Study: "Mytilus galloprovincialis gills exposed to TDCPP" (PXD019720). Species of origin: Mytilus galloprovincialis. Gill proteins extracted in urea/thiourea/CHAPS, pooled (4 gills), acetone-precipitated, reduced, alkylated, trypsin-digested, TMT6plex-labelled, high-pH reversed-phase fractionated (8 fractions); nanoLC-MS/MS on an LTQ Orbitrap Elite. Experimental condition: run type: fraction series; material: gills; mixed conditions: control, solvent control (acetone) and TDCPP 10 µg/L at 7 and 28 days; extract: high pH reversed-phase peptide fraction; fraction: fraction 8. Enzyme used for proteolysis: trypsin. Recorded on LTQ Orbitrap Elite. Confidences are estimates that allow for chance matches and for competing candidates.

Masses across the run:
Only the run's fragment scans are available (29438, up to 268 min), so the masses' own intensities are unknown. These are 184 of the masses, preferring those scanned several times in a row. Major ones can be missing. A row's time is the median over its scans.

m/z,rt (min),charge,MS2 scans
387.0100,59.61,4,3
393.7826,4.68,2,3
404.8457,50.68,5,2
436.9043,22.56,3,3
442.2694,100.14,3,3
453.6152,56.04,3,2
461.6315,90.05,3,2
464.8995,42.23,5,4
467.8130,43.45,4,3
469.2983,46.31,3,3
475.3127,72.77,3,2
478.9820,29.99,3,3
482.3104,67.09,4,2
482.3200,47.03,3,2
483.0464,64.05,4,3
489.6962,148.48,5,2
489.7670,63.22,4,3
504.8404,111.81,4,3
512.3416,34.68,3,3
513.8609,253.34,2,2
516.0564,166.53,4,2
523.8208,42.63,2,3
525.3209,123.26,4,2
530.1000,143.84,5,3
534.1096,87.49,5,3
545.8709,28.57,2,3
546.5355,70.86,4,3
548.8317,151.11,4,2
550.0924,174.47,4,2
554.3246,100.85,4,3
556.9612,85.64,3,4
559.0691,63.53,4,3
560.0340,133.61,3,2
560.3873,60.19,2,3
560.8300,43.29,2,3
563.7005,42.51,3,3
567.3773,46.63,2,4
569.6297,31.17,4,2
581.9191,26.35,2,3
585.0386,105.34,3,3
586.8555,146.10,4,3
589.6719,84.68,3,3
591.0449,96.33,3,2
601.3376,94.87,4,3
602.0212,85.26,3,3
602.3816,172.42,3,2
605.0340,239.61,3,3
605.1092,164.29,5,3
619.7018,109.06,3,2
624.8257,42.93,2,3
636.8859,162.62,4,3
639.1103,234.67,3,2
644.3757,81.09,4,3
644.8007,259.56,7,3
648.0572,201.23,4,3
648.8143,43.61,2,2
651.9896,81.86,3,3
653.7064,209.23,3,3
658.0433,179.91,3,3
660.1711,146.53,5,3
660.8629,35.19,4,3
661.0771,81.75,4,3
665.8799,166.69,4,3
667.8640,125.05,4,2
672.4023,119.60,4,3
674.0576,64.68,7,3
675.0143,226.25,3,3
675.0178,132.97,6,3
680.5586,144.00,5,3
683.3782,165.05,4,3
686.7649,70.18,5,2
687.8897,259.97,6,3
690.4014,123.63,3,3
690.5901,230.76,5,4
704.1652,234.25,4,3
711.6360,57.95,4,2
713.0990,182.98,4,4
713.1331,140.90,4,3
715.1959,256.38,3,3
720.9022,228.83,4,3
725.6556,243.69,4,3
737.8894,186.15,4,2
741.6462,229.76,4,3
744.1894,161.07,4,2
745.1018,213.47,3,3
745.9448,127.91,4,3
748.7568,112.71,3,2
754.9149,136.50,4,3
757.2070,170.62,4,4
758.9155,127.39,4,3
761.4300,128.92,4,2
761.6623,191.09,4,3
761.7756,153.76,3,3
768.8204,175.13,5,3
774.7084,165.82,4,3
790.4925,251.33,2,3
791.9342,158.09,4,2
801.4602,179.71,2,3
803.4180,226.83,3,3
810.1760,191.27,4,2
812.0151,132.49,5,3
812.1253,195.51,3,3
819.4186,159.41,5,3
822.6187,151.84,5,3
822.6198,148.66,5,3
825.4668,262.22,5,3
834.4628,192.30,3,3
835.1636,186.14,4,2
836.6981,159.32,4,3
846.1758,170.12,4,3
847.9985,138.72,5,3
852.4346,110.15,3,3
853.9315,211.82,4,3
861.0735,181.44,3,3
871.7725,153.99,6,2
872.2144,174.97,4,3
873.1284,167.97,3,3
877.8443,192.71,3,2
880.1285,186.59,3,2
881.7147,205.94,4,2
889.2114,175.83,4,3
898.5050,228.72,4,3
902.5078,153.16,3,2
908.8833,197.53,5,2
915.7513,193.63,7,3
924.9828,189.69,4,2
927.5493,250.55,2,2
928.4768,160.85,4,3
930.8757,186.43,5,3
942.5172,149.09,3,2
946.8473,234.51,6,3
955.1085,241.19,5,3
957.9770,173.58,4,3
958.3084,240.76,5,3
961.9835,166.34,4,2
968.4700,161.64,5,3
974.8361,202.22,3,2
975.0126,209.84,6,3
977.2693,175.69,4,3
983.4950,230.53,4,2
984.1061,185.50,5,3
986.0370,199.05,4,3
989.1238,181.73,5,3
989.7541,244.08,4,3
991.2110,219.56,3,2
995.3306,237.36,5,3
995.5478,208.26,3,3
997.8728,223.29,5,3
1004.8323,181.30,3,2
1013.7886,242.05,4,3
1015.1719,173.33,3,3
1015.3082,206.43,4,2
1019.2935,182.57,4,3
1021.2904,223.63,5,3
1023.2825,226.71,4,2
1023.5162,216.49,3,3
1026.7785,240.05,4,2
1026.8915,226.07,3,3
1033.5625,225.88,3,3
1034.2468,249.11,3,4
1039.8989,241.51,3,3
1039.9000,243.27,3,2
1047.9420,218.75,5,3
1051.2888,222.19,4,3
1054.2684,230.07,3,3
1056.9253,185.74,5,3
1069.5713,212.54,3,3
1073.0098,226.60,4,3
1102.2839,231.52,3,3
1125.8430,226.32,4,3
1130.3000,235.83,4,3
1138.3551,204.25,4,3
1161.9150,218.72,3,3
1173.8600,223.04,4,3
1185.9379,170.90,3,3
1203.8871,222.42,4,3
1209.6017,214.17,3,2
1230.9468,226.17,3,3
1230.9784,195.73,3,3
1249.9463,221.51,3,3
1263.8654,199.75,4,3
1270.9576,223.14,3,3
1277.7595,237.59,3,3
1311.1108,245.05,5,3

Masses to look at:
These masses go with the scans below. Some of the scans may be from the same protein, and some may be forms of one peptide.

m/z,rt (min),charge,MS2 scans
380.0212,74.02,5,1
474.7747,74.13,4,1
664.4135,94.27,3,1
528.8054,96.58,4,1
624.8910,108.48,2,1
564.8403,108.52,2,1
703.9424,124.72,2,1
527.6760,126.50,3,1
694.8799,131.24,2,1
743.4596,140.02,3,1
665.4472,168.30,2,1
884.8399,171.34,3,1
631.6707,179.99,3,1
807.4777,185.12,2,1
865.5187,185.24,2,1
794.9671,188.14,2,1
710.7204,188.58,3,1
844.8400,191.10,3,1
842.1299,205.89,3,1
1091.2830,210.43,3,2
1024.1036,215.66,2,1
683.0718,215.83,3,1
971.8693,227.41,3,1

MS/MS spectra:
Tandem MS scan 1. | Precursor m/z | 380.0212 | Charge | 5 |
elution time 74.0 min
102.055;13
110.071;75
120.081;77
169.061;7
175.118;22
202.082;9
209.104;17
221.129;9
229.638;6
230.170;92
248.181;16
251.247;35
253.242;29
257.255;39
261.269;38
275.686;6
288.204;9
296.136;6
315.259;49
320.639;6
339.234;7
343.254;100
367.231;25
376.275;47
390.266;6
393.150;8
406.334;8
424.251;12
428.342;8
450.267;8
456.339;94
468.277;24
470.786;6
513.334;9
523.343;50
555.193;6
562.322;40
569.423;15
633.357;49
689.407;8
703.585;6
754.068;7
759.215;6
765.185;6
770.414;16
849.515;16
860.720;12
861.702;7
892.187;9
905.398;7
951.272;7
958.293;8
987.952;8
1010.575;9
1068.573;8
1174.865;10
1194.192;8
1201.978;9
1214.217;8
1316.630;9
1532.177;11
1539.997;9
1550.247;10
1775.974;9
Candidates: {"[+229.1629]-LLLEGVNSAHAHHLR": "99%"}
Source protein: Endophilin-B (MGAL_10B062503, A0A8B6EMN7)
Peaks accounted for:
  343.254 b1
  456.339 b2
  230.170 tag ion
  110.071 Imm-H
  633.357 y5
  315.259 a1
  562.322 y4
  175.118 y1
  770.414 y6
  569.423 b3
  102.055 Imm-E
  288.204 y2
  428.342 a2
  296.136 int SAH

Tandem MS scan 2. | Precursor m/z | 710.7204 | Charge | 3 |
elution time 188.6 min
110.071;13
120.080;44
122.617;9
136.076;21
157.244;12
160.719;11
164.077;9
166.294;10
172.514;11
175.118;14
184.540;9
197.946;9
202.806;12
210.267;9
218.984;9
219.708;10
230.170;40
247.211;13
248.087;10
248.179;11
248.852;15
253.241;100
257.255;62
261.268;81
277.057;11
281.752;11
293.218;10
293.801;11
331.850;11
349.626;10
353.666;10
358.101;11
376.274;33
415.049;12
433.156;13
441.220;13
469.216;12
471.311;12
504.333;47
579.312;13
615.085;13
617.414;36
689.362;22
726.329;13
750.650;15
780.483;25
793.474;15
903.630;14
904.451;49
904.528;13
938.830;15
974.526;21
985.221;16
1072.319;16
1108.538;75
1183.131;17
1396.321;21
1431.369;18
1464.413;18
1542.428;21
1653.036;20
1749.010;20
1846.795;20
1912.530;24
Candidates: {"[+229.1629]-IWC[+57.0215]TNFGIEYIQK[+229.1629]": "99%"}
Source protein: Peroxidase (MGAL_10B059459, A0A8B6GSJ9)
Peaks accounted for:
  1108.538 b7
  904.451 b5
  504.333 y2
  120.080 Imm-F
  230.170 tag ion
  617.414 y3
  376.274 y1
  780.483 y4
  689.362 b3
  136.076 Imm-Y

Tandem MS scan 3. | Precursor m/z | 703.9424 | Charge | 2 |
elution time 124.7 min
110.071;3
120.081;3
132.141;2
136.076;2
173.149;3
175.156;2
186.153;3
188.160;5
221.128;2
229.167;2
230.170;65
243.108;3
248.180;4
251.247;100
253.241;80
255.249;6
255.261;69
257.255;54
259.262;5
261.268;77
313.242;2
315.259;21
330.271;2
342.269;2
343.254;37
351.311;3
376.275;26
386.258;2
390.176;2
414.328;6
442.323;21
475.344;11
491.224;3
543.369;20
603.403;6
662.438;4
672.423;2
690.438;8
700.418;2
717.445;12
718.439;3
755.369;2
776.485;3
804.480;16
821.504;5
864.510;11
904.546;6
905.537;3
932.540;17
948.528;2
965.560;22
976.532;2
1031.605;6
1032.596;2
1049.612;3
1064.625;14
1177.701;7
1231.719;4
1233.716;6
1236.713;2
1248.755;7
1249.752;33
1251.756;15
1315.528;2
Candidates: {"[+229.1629]-LVTFNQVK[+229.1629]": "99%"}
Source protein: Tryptophan--tRNA ligase, cytoplasmic (MGAL_10B021588, A0A8B6CDT5)
Peaks accounted for:
  230.170 tag ion
  343.254 b1
  376.275 y1
  965.560 y6
  315.259 a1
  442.323 b2
  543.369 b3
  932.540 b6
  804.480 b5
  1064.625 y7
  717.445 y4
  864.510 y5
  475.344 y2
  690.438 b4
  603.403 y3
  414.328 a2
  904.546 a6
  1031.605 b7
  662.438 a4
  776.485 a5
  491.224 int TFNQ
  120.081 Imm-F
  672.423 b4-18
  948.528 y6-17
  700.418 y4-17
  390.176 int FNQ

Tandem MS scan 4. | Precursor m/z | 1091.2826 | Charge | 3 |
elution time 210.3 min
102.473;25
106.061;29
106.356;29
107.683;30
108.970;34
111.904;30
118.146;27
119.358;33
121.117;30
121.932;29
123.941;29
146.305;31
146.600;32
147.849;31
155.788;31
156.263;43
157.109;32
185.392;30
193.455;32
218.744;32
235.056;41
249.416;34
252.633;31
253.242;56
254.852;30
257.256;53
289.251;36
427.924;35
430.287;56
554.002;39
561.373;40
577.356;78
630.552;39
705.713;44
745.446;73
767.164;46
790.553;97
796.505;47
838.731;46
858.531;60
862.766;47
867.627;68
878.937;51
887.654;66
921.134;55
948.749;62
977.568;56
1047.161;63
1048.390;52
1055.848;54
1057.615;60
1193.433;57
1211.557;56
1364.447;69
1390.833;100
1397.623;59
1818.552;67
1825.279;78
Candidates: {"[+229.1629]-ISFPAIQATPSFSSAFPQIFN[+0.9840]GK[+229.1629]K[+229.1629]": "80%", "anything else": "20%"}
Source protein: Tryptophan--tRNA ligase, cytoplasmic (MGAL_10B021588, A0A8B6CDT5), if the peptide is right
Peaks accounted for:
  1390.833 y8
  790.553 y3
  577.356 b3
  745.446 b5
  1057.615 b8
  858.531 b6
  430.287 b2

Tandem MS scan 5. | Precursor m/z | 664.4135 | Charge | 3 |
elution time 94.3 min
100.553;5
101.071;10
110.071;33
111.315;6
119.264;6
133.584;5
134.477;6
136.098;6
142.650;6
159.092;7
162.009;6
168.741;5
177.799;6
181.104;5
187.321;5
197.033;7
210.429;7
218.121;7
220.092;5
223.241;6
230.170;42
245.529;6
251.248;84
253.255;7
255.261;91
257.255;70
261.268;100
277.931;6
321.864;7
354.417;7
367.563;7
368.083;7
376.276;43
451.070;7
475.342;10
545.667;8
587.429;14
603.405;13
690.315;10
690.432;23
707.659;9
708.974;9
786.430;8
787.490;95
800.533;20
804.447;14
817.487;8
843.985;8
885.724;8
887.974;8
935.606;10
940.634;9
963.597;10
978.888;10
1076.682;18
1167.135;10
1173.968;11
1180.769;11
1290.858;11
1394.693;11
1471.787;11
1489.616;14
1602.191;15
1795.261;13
Candidates: {"[+229.1629]-K[+229.1629]VNYLQPSQVK[+229.1629]": "99%"}
Source protein: ER membrane protein complex subunit 7 beta-sandwich domain-containing protein (MGAL_10B092230A, A0A8B6FKU2)
Peaks accounted for:
  787.490 y5
  376.276 y1
  230.170 tag ion
  690.432 y4
  800.533 b3
  1076.682 b5
  587.429 b1
  603.405 y3
  963.597 b4
  101.071 Imm-Q
  475.342 y2
  935.606 a4

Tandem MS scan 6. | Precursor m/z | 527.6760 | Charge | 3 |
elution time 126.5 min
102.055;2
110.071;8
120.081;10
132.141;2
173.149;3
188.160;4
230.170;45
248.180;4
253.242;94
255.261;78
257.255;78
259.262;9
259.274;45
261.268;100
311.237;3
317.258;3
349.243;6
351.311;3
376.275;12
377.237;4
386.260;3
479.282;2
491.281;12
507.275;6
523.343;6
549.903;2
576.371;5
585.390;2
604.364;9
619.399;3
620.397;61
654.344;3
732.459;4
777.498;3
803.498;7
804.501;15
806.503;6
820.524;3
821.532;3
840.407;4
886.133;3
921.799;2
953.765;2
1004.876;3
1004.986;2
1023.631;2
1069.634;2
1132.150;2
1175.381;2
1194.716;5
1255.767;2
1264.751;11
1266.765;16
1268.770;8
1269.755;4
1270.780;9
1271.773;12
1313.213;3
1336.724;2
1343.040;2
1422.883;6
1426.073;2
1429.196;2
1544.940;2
Candidates: {"[+229.1629]-FNLK[+229.1629]PFK[+229.1629]": "80%", "anything else": "20%"}
Source protein: prostaglandin-endoperoxide synthase (MGAL_10B072841, A0A8B6H908), if the peptide is right
Peaks accounted for:
  620.397 y3
  230.170 tag ion
  491.281 b2
  376.275 y1
  120.081 Imm-F
  604.364 b3
  523.343 y2
  349.243 a1
  576.371 a3
  377.237 b1

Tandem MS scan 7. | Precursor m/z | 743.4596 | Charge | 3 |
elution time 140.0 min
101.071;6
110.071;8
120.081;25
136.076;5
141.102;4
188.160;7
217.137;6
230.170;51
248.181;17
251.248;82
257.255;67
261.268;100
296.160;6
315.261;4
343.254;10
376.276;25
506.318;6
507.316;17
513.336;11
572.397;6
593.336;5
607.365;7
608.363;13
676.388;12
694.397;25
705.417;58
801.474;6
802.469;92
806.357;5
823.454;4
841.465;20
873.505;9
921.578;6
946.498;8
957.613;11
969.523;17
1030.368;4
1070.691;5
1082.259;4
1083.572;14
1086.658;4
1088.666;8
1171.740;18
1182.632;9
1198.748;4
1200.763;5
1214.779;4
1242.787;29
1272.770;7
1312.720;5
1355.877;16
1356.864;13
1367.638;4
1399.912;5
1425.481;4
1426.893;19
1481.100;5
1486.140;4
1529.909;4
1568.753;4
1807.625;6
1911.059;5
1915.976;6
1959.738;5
Candidates: {"[+229.1629]-IQK[+229.1629]EITALAPPTMK[+229.1629]": "99%"}
Source protein: Actin (MGAL_10B092169A, A0A8B6GYR0)
Peaks accounted for:
  802.469 y5
  705.417 y4
  230.170 tag ion
  1242.787 b7
  376.276 y1
  1426.893 b9
  1171.740 b6
  507.316 y2
  1355.877 b8
  608.363 y3
  957.613 b4
  343.254 b1
  873.505 y6
  296.160 int PPT
  101.071 Imm-Q
  1070.691 b5
  1214.779 a7
  315.261 a1
Likely co-fragmented peptide: [+229.1629]-LYTSFQNVVTTAC[+57.0215]HK[+229.1629], 3+, precursor 743.07. Ions: b2 506.318, y2 513.336, b3 607.365, b4 694.397, b5 841.465, y6 946.498, b6 969.523, b7 1083.572, b8 1182.632

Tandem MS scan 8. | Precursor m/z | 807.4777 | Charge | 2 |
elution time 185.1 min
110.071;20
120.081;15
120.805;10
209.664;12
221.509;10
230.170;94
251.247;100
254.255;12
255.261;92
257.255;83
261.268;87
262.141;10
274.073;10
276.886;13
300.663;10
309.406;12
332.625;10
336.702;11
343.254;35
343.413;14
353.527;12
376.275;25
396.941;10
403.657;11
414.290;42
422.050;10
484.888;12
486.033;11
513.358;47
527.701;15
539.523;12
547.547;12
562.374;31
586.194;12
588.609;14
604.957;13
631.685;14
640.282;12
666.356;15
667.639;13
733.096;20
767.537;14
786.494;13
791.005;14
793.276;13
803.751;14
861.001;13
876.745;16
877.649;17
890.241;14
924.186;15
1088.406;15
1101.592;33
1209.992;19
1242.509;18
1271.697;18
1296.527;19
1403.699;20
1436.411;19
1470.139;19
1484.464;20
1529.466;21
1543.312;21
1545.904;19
Candidates: {"[+229.1629]-IAVFFGGMSVK[+229.1629]": "95%"}
Source protein: RNA helicase (MGAL_10B028600, A0A8B6HFM6)
Peaks accounted for:
  230.170 tag ion
  513.358 b3
  414.290 b2
  343.254 b1
  1101.592 y8
  562.374 y3
  376.275 y1
  1271.697 y10
  120.081 Imm-F

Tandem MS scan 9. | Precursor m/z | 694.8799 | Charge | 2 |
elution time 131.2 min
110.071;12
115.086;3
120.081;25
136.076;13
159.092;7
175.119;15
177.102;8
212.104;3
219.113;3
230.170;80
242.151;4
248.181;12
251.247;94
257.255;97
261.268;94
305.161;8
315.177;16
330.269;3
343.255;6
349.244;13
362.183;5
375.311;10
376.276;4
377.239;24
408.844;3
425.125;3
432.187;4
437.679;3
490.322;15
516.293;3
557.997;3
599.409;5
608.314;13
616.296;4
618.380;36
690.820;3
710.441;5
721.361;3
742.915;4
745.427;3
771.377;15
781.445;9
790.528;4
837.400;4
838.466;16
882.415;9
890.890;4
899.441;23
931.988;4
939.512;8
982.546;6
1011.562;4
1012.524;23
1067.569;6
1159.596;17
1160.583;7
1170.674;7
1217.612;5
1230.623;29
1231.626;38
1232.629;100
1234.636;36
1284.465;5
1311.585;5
Candidates: {"[+229.1629]-FIQYGTAGFR": "99%"}
Source protein: Phosphoacetylglucosamine mutase (MGAL_10B002635, A0A8B6DE11)
Peaks accounted for:
  230.170 tag ion
  618.380 b3
  120.081 Imm-F
  377.239 b1
  1012.524 y9
  899.441 y8
  838.466 b5
  490.322 b2
  175.119 y1
  771.377 y7
  608.314 y6
  136.076 Imm-Y
  349.244 a1
  882.415 y8-17
  781.445 b4
  939.512 b6
  305.161 y2-17
  1067.569 b8
  362.183 y3-17

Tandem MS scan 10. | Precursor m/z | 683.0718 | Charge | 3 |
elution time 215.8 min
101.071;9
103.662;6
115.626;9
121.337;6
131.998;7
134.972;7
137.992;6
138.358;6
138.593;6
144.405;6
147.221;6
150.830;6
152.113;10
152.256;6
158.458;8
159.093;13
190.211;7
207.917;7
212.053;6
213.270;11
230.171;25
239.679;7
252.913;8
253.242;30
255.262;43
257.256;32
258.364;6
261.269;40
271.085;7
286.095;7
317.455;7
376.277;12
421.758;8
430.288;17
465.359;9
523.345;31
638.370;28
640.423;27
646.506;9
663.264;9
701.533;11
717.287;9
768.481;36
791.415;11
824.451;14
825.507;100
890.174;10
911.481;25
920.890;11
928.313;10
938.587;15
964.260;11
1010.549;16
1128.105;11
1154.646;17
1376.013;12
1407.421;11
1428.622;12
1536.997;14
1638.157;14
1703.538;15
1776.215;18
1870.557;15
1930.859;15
Candidates: {"[+229.1629]-LSPLQGIVVSWDFK[+229.1629]": "99%"}
Source protein: Solute carrier family 3 (Neutral and basic amino acid transporter), member 1 (MGAL_10B058189, A0A8B6GU17)
Peaks accounted for:
  825.507 b6
  768.481 b5
  523.345 y2
  638.370 y3
  640.423 b4
  230.171 tag ion
  911.481 y5
  430.288 b2
  1010.549 y6
  938.587 b7
  824.451 y4
  159.093 Imm-W
  376.277 y1
  101.071 Imm-Q

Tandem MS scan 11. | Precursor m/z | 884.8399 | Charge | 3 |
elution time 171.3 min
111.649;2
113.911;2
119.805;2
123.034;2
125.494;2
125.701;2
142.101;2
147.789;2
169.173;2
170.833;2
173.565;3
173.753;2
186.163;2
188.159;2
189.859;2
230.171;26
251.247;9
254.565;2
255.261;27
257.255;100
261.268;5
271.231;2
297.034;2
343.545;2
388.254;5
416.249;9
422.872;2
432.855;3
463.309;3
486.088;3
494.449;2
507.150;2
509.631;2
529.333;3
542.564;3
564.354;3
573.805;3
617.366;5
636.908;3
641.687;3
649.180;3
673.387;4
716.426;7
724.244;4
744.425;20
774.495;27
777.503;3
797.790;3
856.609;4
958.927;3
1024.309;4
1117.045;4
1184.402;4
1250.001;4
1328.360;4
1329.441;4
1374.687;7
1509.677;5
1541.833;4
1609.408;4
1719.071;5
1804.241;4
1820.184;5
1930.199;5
Candidates: {"[+229.1629]-WISGAPMTVSDFK[+229.1629]PLTSK[+229.1629]": "90%"}
Source protein: C-type lectin domain-containing protein (MGAL_10B087159, A0A8B6E331)
Peaks accounted for:
  774.495 y5
  230.171 tag ion
  744.425 b5
  416.249 b1
  1374.687 b11
  716.426 a5
  388.254 a1
  673.387 b4
  529.333 b2
  463.309 y2
  564.354 y3

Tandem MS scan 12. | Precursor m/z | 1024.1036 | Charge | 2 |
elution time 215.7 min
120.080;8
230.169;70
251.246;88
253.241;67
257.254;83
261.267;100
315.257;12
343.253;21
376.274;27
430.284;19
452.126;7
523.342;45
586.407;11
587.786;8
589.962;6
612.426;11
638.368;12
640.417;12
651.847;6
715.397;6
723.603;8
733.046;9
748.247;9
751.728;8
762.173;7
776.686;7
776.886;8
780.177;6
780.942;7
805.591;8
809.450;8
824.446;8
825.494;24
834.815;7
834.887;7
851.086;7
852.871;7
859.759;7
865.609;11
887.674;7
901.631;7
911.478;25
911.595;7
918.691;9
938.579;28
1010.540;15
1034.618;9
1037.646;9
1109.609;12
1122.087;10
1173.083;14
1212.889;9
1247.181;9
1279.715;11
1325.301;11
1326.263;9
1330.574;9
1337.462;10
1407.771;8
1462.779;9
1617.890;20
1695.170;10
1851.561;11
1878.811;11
The same neutral mass as scan 10, in a different charge state and at about the same time. Recurring here: that scan's b6, b7, y1, y2, y3, y4, y5 and y6.
Candidates: {"[+229.1629]-LSPLQGIVVSWDFK[+229.1629]": "99%"}
Source protein: Solute carrier family 3 (Neutral and basic amino acid transporter), member 1 (MGAL_10B058189, A0A8B6GU17)
Peaks accounted for:
  230.169 tag ion
  523.342 y2
  938.579 b7
  376.274 y1
  911.478 y5
  825.494 b6
  343.253 b1
  1617.890 y12
  430.284 b2
  1010.540 y6
  1109.609 y7
  640.417 b4
  315.257 a1
  638.368 y3
  612.426 a4
  1279.715 y9
  1037.646 b8
  120.080 Imm-F
  1407.771 y10
  824.446 y4
  809.450 y12(2+)

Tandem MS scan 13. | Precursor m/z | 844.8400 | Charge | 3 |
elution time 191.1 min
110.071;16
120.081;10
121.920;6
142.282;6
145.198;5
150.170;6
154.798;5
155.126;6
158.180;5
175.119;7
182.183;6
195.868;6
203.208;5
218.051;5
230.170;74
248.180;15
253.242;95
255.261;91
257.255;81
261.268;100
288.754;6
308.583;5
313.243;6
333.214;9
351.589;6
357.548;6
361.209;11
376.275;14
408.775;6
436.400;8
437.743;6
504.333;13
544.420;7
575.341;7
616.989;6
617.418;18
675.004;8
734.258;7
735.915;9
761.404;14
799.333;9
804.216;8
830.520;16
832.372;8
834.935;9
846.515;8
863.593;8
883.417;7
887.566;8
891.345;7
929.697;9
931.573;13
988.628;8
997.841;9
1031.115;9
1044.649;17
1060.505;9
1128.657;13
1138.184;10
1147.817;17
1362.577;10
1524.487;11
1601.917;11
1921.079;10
Candidates: {"[+229.1629]-MLTGELK[+229.1629]QELTNVLQK[+229.1629]": "99%"}
Source protein: Tryptophan--tRNA ligase, cytoplasmic (MGAL_10B021588, A0A8B6CDT5)
Peaks accounted for:
  230.170 tag ion
  617.418 y3
  1044.649 y7
  830.520 y5
  761.404 b5
  376.275 y1
  504.333 y2
  931.573 y6
  361.209 b1
  1601.917 b10
  735.915 b9-18(2+)
  333.214 a1
  575.341 b3

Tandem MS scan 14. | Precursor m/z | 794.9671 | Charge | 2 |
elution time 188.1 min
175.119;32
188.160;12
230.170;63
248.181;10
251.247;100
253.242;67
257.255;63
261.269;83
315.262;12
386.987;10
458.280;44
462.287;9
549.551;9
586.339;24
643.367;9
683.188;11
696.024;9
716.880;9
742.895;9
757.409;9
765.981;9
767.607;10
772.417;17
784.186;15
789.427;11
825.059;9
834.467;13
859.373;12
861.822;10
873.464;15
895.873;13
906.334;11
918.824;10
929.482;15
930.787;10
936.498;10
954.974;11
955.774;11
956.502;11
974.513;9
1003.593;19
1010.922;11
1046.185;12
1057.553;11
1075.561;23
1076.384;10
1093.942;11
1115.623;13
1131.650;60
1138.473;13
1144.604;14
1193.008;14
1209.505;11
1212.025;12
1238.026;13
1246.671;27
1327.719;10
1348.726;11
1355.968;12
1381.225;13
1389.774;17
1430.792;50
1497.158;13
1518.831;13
Candidates: {"[+229.1629]-LDQWTTTILLR": "99%"}
Source protein: Alpha-soluble NSF attachment protein (MGAL_10B080454, A0A8B6BFS9)
Peaks accounted for:
  230.170 tag ion
  1131.650 y9
  458.280 b2
  175.119 y1
  1246.671 y10
  586.339 b3
  1075.561 b7
  1003.593 y8
  772.417 b4
  873.464 b5
  315.262 a1
  956.502 b6-18
  1057.553 b7-18
  974.513 b6

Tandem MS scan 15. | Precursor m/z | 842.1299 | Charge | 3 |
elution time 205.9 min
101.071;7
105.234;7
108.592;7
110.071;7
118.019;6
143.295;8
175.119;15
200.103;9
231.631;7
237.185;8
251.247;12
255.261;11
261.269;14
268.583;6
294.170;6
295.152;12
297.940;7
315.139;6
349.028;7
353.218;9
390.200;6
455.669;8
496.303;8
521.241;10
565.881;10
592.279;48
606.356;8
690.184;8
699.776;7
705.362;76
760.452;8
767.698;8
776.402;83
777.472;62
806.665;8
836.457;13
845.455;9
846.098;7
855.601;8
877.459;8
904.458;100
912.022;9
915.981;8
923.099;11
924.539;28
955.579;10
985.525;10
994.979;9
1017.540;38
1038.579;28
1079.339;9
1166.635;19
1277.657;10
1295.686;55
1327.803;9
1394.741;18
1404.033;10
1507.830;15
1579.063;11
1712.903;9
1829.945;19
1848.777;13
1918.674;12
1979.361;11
Candidates: {"[+229.1629]-C[+57.0215]MALAQLLVEQNFPAIAIHR": "99%"}
Source protein: RNA helicase (MGAL_10B028600, A0A8B6HFM6)
Peaks accounted for:
  904.458 b6
  776.402 b5
  705.362 b4
  777.472 y7
  1295.686 y11
  592.279 b3
  1017.540 b7
  924.539 y8
  1038.579 y9
  1166.635 y10
  1394.741 y12
  175.119 y1
  1507.830 y13
  836.457 precursor-17(3+)
  295.152 y2-17
  521.241 b2
  353.218 int PAIA
  200.103 int AQ
  496.303 y4
  760.452 y7-17
  101.071 Imm-Q
  110.071 Imm-H
  390.200 b1

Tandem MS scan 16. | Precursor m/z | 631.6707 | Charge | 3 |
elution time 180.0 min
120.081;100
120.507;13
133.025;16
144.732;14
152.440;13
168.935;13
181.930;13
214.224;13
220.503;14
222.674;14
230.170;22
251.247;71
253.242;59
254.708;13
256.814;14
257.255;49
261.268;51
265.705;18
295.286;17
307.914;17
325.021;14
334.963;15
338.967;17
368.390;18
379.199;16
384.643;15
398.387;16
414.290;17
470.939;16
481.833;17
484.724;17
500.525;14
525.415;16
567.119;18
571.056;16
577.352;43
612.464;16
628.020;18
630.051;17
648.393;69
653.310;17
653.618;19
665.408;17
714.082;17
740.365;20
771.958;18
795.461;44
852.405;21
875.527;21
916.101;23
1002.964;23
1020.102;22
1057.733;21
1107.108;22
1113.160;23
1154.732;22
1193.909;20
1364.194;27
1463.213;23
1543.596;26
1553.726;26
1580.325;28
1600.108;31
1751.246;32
Candidates: {"[+229.1629]-ALYAFFVSC[+57.0215]DNK[+229.1629]": "90%"}
Source protein: phenylalanine 4-monooxygenase (MGAL_10B064416, A0A8B6DP95)
Peaks accounted for:
  120.081 Imm-F
  648.393 b4
  795.461 b5
  577.352 b3
  230.170 tag ion
  852.405 y5
  740.365 y10(2+)
  414.290 b2

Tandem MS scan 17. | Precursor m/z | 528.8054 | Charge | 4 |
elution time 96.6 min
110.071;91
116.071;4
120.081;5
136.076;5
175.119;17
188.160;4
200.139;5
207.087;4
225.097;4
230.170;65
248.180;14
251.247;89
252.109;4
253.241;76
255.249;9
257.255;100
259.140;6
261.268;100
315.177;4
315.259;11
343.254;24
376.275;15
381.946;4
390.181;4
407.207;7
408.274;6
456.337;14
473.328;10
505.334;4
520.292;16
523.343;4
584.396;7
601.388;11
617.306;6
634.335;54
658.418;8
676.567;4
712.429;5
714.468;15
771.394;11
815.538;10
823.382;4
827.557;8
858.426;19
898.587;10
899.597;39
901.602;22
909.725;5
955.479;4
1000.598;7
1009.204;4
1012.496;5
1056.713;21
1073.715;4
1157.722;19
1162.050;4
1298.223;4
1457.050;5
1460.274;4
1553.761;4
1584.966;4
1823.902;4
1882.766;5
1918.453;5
Candidates: {"[+229.1629]-K[+229.1629]LDITAGPSHNLMTR": "98%"}
Source protein: Fucolectin tachylectin-4 pentraxin-1 domain-containing protein (MGAL_10B042419, A0A8B6BGT2)
Peaks accounted for:
  110.071 Imm-H
  230.170 tag ion
  634.335 y5
  858.426 y7
  1157.722 b7
  175.119 y1
  520.292 y4
  771.394 y6
  815.538 b3
  407.207 y3
  259.140 y2-17
  408.274 b3(2+)
  617.306 y5-17
  1012.496 y9
  955.479 y8
  390.181 y3-17

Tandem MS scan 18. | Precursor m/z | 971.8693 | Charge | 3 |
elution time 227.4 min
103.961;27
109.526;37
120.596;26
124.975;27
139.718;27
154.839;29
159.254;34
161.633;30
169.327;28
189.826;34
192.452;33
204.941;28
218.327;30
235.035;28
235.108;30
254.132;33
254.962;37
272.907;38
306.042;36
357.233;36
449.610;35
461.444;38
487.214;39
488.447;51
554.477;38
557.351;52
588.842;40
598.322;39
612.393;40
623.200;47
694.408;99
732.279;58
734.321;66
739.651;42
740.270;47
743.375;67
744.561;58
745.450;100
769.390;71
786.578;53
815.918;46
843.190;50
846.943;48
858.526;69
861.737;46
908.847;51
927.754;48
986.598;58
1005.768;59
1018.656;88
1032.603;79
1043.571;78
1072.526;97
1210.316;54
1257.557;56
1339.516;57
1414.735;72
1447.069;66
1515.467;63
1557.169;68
Candidates: {"[+229.1629]-ISFPAIQATPSFSSAFPQIFNGK[+229.1629]": "60%", "anything else": "40%"}
Source protein: Tryptophan--tRNA ligase, cytoplasmic (MGAL_10B021588, A0A8B6CDT5), if the peptide is right
Peaks accounted for:
  745.450 b5
  694.408 y4
  1032.603 y7
  858.526 b6
  986.598 b7

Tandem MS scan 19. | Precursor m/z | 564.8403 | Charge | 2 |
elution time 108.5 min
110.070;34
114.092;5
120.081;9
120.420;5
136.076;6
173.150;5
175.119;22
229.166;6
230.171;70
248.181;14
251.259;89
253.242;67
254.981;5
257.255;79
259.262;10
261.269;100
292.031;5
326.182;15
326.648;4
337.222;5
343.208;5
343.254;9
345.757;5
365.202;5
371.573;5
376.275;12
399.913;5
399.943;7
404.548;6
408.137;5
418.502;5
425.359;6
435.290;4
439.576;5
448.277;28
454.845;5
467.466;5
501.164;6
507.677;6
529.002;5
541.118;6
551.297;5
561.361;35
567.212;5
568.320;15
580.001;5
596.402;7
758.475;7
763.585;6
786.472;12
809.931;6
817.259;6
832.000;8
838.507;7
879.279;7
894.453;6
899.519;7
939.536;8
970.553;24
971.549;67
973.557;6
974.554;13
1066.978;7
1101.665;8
Candidates: {"[+229.1629]-FAIPQPAR": "90%"}
Source protein: Microsomal glutathione S-transferase 1 (MGAL_10B030727, A0A8B6GIY6)
Peaks accounted for:
  230.171 tag ion
  561.361 b3
  448.277 b2
  175.119 y1
  568.320 y5
  326.182 y3-17
  786.472 b5
  120.081 Imm-F
  758.475 a5
  551.297 y5-17
  343.208 y3

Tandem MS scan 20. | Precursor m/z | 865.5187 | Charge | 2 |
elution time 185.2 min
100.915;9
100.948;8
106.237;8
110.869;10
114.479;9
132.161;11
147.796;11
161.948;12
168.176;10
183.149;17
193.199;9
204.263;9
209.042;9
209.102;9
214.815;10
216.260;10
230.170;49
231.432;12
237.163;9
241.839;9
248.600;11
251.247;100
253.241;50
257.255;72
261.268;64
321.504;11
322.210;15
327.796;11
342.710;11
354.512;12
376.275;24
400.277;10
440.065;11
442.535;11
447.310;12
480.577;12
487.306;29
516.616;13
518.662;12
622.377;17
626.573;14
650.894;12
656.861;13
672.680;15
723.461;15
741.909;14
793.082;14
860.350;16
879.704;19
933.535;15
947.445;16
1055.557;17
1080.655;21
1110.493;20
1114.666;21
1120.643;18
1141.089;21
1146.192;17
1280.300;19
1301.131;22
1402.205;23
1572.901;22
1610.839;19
Candidates: {"[+229.1629]-LGSYPIFLYAK[+229.1629]": "85%", "anything else": "15%"}
Source protein: Uncharacterized protein (MGAL_10B057428, A0A8B6DPA5)
Peaks accounted for:
  230.170 tag ion
  487.306 b3
  376.275 y1
  1080.655 y7
  1120.643 b8
  622.377 y8(2+)
  723.461 y4
  447.310 y2
  400.277 b2

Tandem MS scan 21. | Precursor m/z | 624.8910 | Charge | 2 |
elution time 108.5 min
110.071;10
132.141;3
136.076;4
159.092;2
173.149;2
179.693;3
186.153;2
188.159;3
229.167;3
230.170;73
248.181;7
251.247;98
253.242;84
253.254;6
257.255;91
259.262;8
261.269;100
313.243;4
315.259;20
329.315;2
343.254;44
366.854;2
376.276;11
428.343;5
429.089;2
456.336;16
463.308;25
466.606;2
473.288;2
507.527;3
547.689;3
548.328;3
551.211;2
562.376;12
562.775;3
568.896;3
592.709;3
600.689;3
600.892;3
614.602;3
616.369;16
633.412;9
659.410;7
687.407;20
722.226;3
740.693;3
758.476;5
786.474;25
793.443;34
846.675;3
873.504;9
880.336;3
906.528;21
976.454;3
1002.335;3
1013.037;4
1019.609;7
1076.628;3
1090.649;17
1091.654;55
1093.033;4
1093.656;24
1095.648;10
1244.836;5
Candidates: {"[+229.1629]-LIC[+57.0215]AVSK[+229.1629]": "99%"}
Source protein: Phosphoacetylglucosamine mutase (MGAL_10B002635, A0A8B6DE11)
Peaks accounted for:
  230.170 tag ion
  343.254 b1
  793.443 y5
  786.474 b5
  463.308 y2
  906.528 y6
  687.407 b4
  315.259 a1
  616.369 b3
  456.336 b2
  562.376 y3
  376.276 y1
  873.504 b6
  633.412 y4
  659.410 a4
  428.343 a2
  758.476 a5

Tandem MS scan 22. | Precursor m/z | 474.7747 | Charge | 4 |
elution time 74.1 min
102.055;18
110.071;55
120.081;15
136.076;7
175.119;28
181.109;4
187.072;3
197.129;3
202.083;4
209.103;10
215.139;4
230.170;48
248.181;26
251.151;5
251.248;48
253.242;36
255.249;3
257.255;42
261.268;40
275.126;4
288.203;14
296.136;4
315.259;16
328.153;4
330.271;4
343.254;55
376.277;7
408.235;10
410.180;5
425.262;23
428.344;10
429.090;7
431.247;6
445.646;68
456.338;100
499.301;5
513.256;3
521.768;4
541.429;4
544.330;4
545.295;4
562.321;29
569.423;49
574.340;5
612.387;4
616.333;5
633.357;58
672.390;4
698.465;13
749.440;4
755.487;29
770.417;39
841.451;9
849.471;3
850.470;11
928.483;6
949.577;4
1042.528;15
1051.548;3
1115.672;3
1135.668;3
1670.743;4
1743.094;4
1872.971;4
Same neutral mass as scan 1, at another charge and at about the same time. Shared peaks include scan 1's b1, b2, b3, y1, y2, y4, y5 and y6.
Candidates: {"[+229.1629]-LLLEGVNSAHAHHLR": "99%"}
Source protein: Endophilin-B (MGAL_10B062503, A0A8B6EMN7)
Peaks accounted for:
  456.338 b2
  633.357 y5
  110.071 Imm-H
  343.254 b1
  569.423 b3
  230.170 tag ion
  770.417 y6
  562.321 y4
  755.487 b5
  175.119 y1
  425.262 y3
  102.055 Imm-E
  315.259 a1
  1042.528 y9
  288.203 y2
  698.465 b4
  408.235 y3-17
  428.344 a2
  209.103 int AH
  841.451 y7
  928.483 y8
  410.180 int NSAH
  616.333 y5-17
  251.151 int HL
  202.083 int NS
  521.768 y9(2+)
  541.429 a3
  275.126 int HH
  296.136 int SAH
  181.109 int AH-28
  545.295 y4-17
  187.072 int EG
  513.256 y9-17(2+)

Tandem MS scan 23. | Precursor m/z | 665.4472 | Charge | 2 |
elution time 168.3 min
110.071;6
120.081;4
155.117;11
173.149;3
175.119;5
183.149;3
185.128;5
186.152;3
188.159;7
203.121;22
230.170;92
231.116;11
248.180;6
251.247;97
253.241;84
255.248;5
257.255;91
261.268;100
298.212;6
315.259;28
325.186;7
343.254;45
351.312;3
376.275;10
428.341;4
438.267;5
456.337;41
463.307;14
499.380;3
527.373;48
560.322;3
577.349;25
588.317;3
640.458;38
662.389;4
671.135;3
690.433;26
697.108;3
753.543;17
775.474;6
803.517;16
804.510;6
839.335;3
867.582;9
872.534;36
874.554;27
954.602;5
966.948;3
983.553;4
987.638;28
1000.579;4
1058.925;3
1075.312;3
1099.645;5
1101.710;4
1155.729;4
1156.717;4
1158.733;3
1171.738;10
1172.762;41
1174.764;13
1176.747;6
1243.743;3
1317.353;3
Candidates: {"[+229.1629]-ILALLNSK[+229.1629]": "99%"}
Source protein: RNA helicase (MGAL_10B028600, A0A8B6HFM6)
Peaks accounted for:
  230.170 tag ion
  527.373 b3
  343.254 b1
  456.337 b2
  640.458 b4
  315.259 a1
  987.638 y7
  874.554 y6
  690.433 y4
  577.349 y3
  753.543 b5
  803.517 y5
  463.307 y2
  376.275 y1
  867.582 b6
  298.212 int LAL
  428.341 a2
  499.380 a3
  560.322 y3-17

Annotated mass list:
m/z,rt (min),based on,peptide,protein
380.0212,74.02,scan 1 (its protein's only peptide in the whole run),[+229.1629]-LLLEGVNSAHAHHLR,Endophilin-B (A0A8B6EMN7) (rests on one peptide)
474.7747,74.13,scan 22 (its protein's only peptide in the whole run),[+229.1629]-LLLEGVNSAHAHHLR,Endophilin-B (A0A8B6EMN7) (rests on one peptide)
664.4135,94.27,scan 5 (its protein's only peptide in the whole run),[+229.1629]-K[+229.1629]VNYLQPSQVK[+229.1629],ER membrane protein complex subunit 7 beta-sandwich domain-containing protein (A0A8B6FKU2) (rests on one peptide)
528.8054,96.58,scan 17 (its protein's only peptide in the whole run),[+229.1629]-K[+229.1629]LDITAGPSHNLMTR,Fucolectin tachylectin-4 pentraxin-1 domain-containing protein (A0A8B6BGT2) (rests on one peptide)
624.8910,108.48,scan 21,[+229.1629]-LIC[+57.0215]AVSK[+229.1629],Phosphoacetylglucosamine mutase (A0A8B6DE11)
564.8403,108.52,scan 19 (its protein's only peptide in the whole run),[+229.1629]-FAIPQPAR,Microsomal glutathione S-transferase 1 (A0A8B6GIY6) (rests on one peptide)
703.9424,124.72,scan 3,[+229.1629]-LVTFNQVK[+229.1629],"Tryptophan--tRNA ligase, cytoplasmic (A0A8B6CDT5)"
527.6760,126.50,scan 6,[+229.1629]-FNLK[+229.1629]PFK[+229.1629] (uncertain),"prostaglandin-endoperoxide synthase (A0A8B6H908), if the peptide is right"
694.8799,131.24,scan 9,[+229.1629]-FIQYGTAGFR,Phosphoacetylglucosamine mutase (A0A8B6DE11)
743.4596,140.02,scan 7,[+229.1629]-IQK[+229.1629]EITALAPPTMK[+229.1629],Actin (A0A8B6GYR0)
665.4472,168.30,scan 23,[+229.1629]-ILALLNSK[+229.1629],RNA helicase (A0A8B6HFM6)
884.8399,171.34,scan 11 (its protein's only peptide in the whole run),[+229.1629]-WISGAPMTVSDFK[+229.1629]PLTSK[+229.1629],C-type lectin domain-containing protein (A0A8B6E331) (rests on one peptide)
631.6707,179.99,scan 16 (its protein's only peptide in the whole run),[+229.1629]-ALYAFFVSC[+57.0215]DNK[+229.1629],phenylalanine 4-monooxygenase (A0A8B6DP95) (rests on one peptide)
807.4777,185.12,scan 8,[+229.1629]-IAVFFGGMSVK[+229.1629],RNA helicase (A0A8B6HFM6)
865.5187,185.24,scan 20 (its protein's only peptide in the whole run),[+229.1629]-LGSYPIFLYAK[+229.1629],Uncharacterized protein (A0A8B6DPA5) (rests on one peptide)
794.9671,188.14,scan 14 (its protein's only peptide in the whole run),[+229.1629]-LDQWTTTILLR,Alpha-soluble NSF attachment protein (A0A8B6BFS9) (rests on one peptide)
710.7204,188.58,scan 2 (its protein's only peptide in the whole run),[+229.1629]-IWC[+57.0215]TNFGIEYIQK[+229.1629],Peroxidase (A0A8B6GSJ9) (rests on one peptide)
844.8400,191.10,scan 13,[+229.1629]-MLTGELK[+229.1629]QELTNVLQK[+229.1629],"Tryptophan--tRNA ligase, cytoplasmic (A0A8B6CDT5)"
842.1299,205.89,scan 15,[+229.1629]-C[+57.0215]MALAQLLVEQNFPAIAIHR,RNA helicase (A0A8B6HFM6)
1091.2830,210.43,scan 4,[+229.1629]-ISFPAIQATPSFSSAFPQIFN[+0.9840]GK[+229.1629]K[+229.1629] (uncertain),"Tryptophan--tRNA ligase, cytoplasmic (A0A8B6CDT5), if the peptide is right"
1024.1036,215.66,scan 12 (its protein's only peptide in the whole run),[+229.1629]-LSPLQGIVVSWDFK[+229.1629],"Solute carrier family 3 (Neutral and basic amino acid transporter), member 1 (A0A8B6GU17) (rests on one peptide)"
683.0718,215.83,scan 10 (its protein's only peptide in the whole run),[+229.1629]-LSPLQGIVVSWDFK[+229.1629],"Solute carrier family 3 (Neutral and basic amino acid transporter), member 1 (A0A8B6GU17) (rests on one peptide)"
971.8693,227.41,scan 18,[+229.1629]-ISFPAIQATPSFSSAFPQIFNGK[+229.1629] (uncertain),"Tryptophan--tRNA ligase, cytoplasmic (A0A8B6CDT5), if the peptide is right"

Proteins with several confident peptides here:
- Scans 3 and 13: 2 peptides of Tryptophan--tRNA ligase, cytoplasmic (MGAL_10B021588, A0A8B6CDT5). These scans cover residues 198-205 and 366-381 of its 411 residues. Scans 4 and 18 may belong here too.
- Scans 8, 15 and 23: 3 peptides of RNA helicase (MGAL_10B028600, A0A8B6HFM6). These scans cover residues 173-183, 204-211 and 328-347 of its 455 residues.
- Scans 9 and 21: 2 peptides of Phosphoacetylglucosamine mutase (MGAL_10B002635, A0A8B6DE11). These scans cover residues 56-62 and 72-81 of its 591 residues.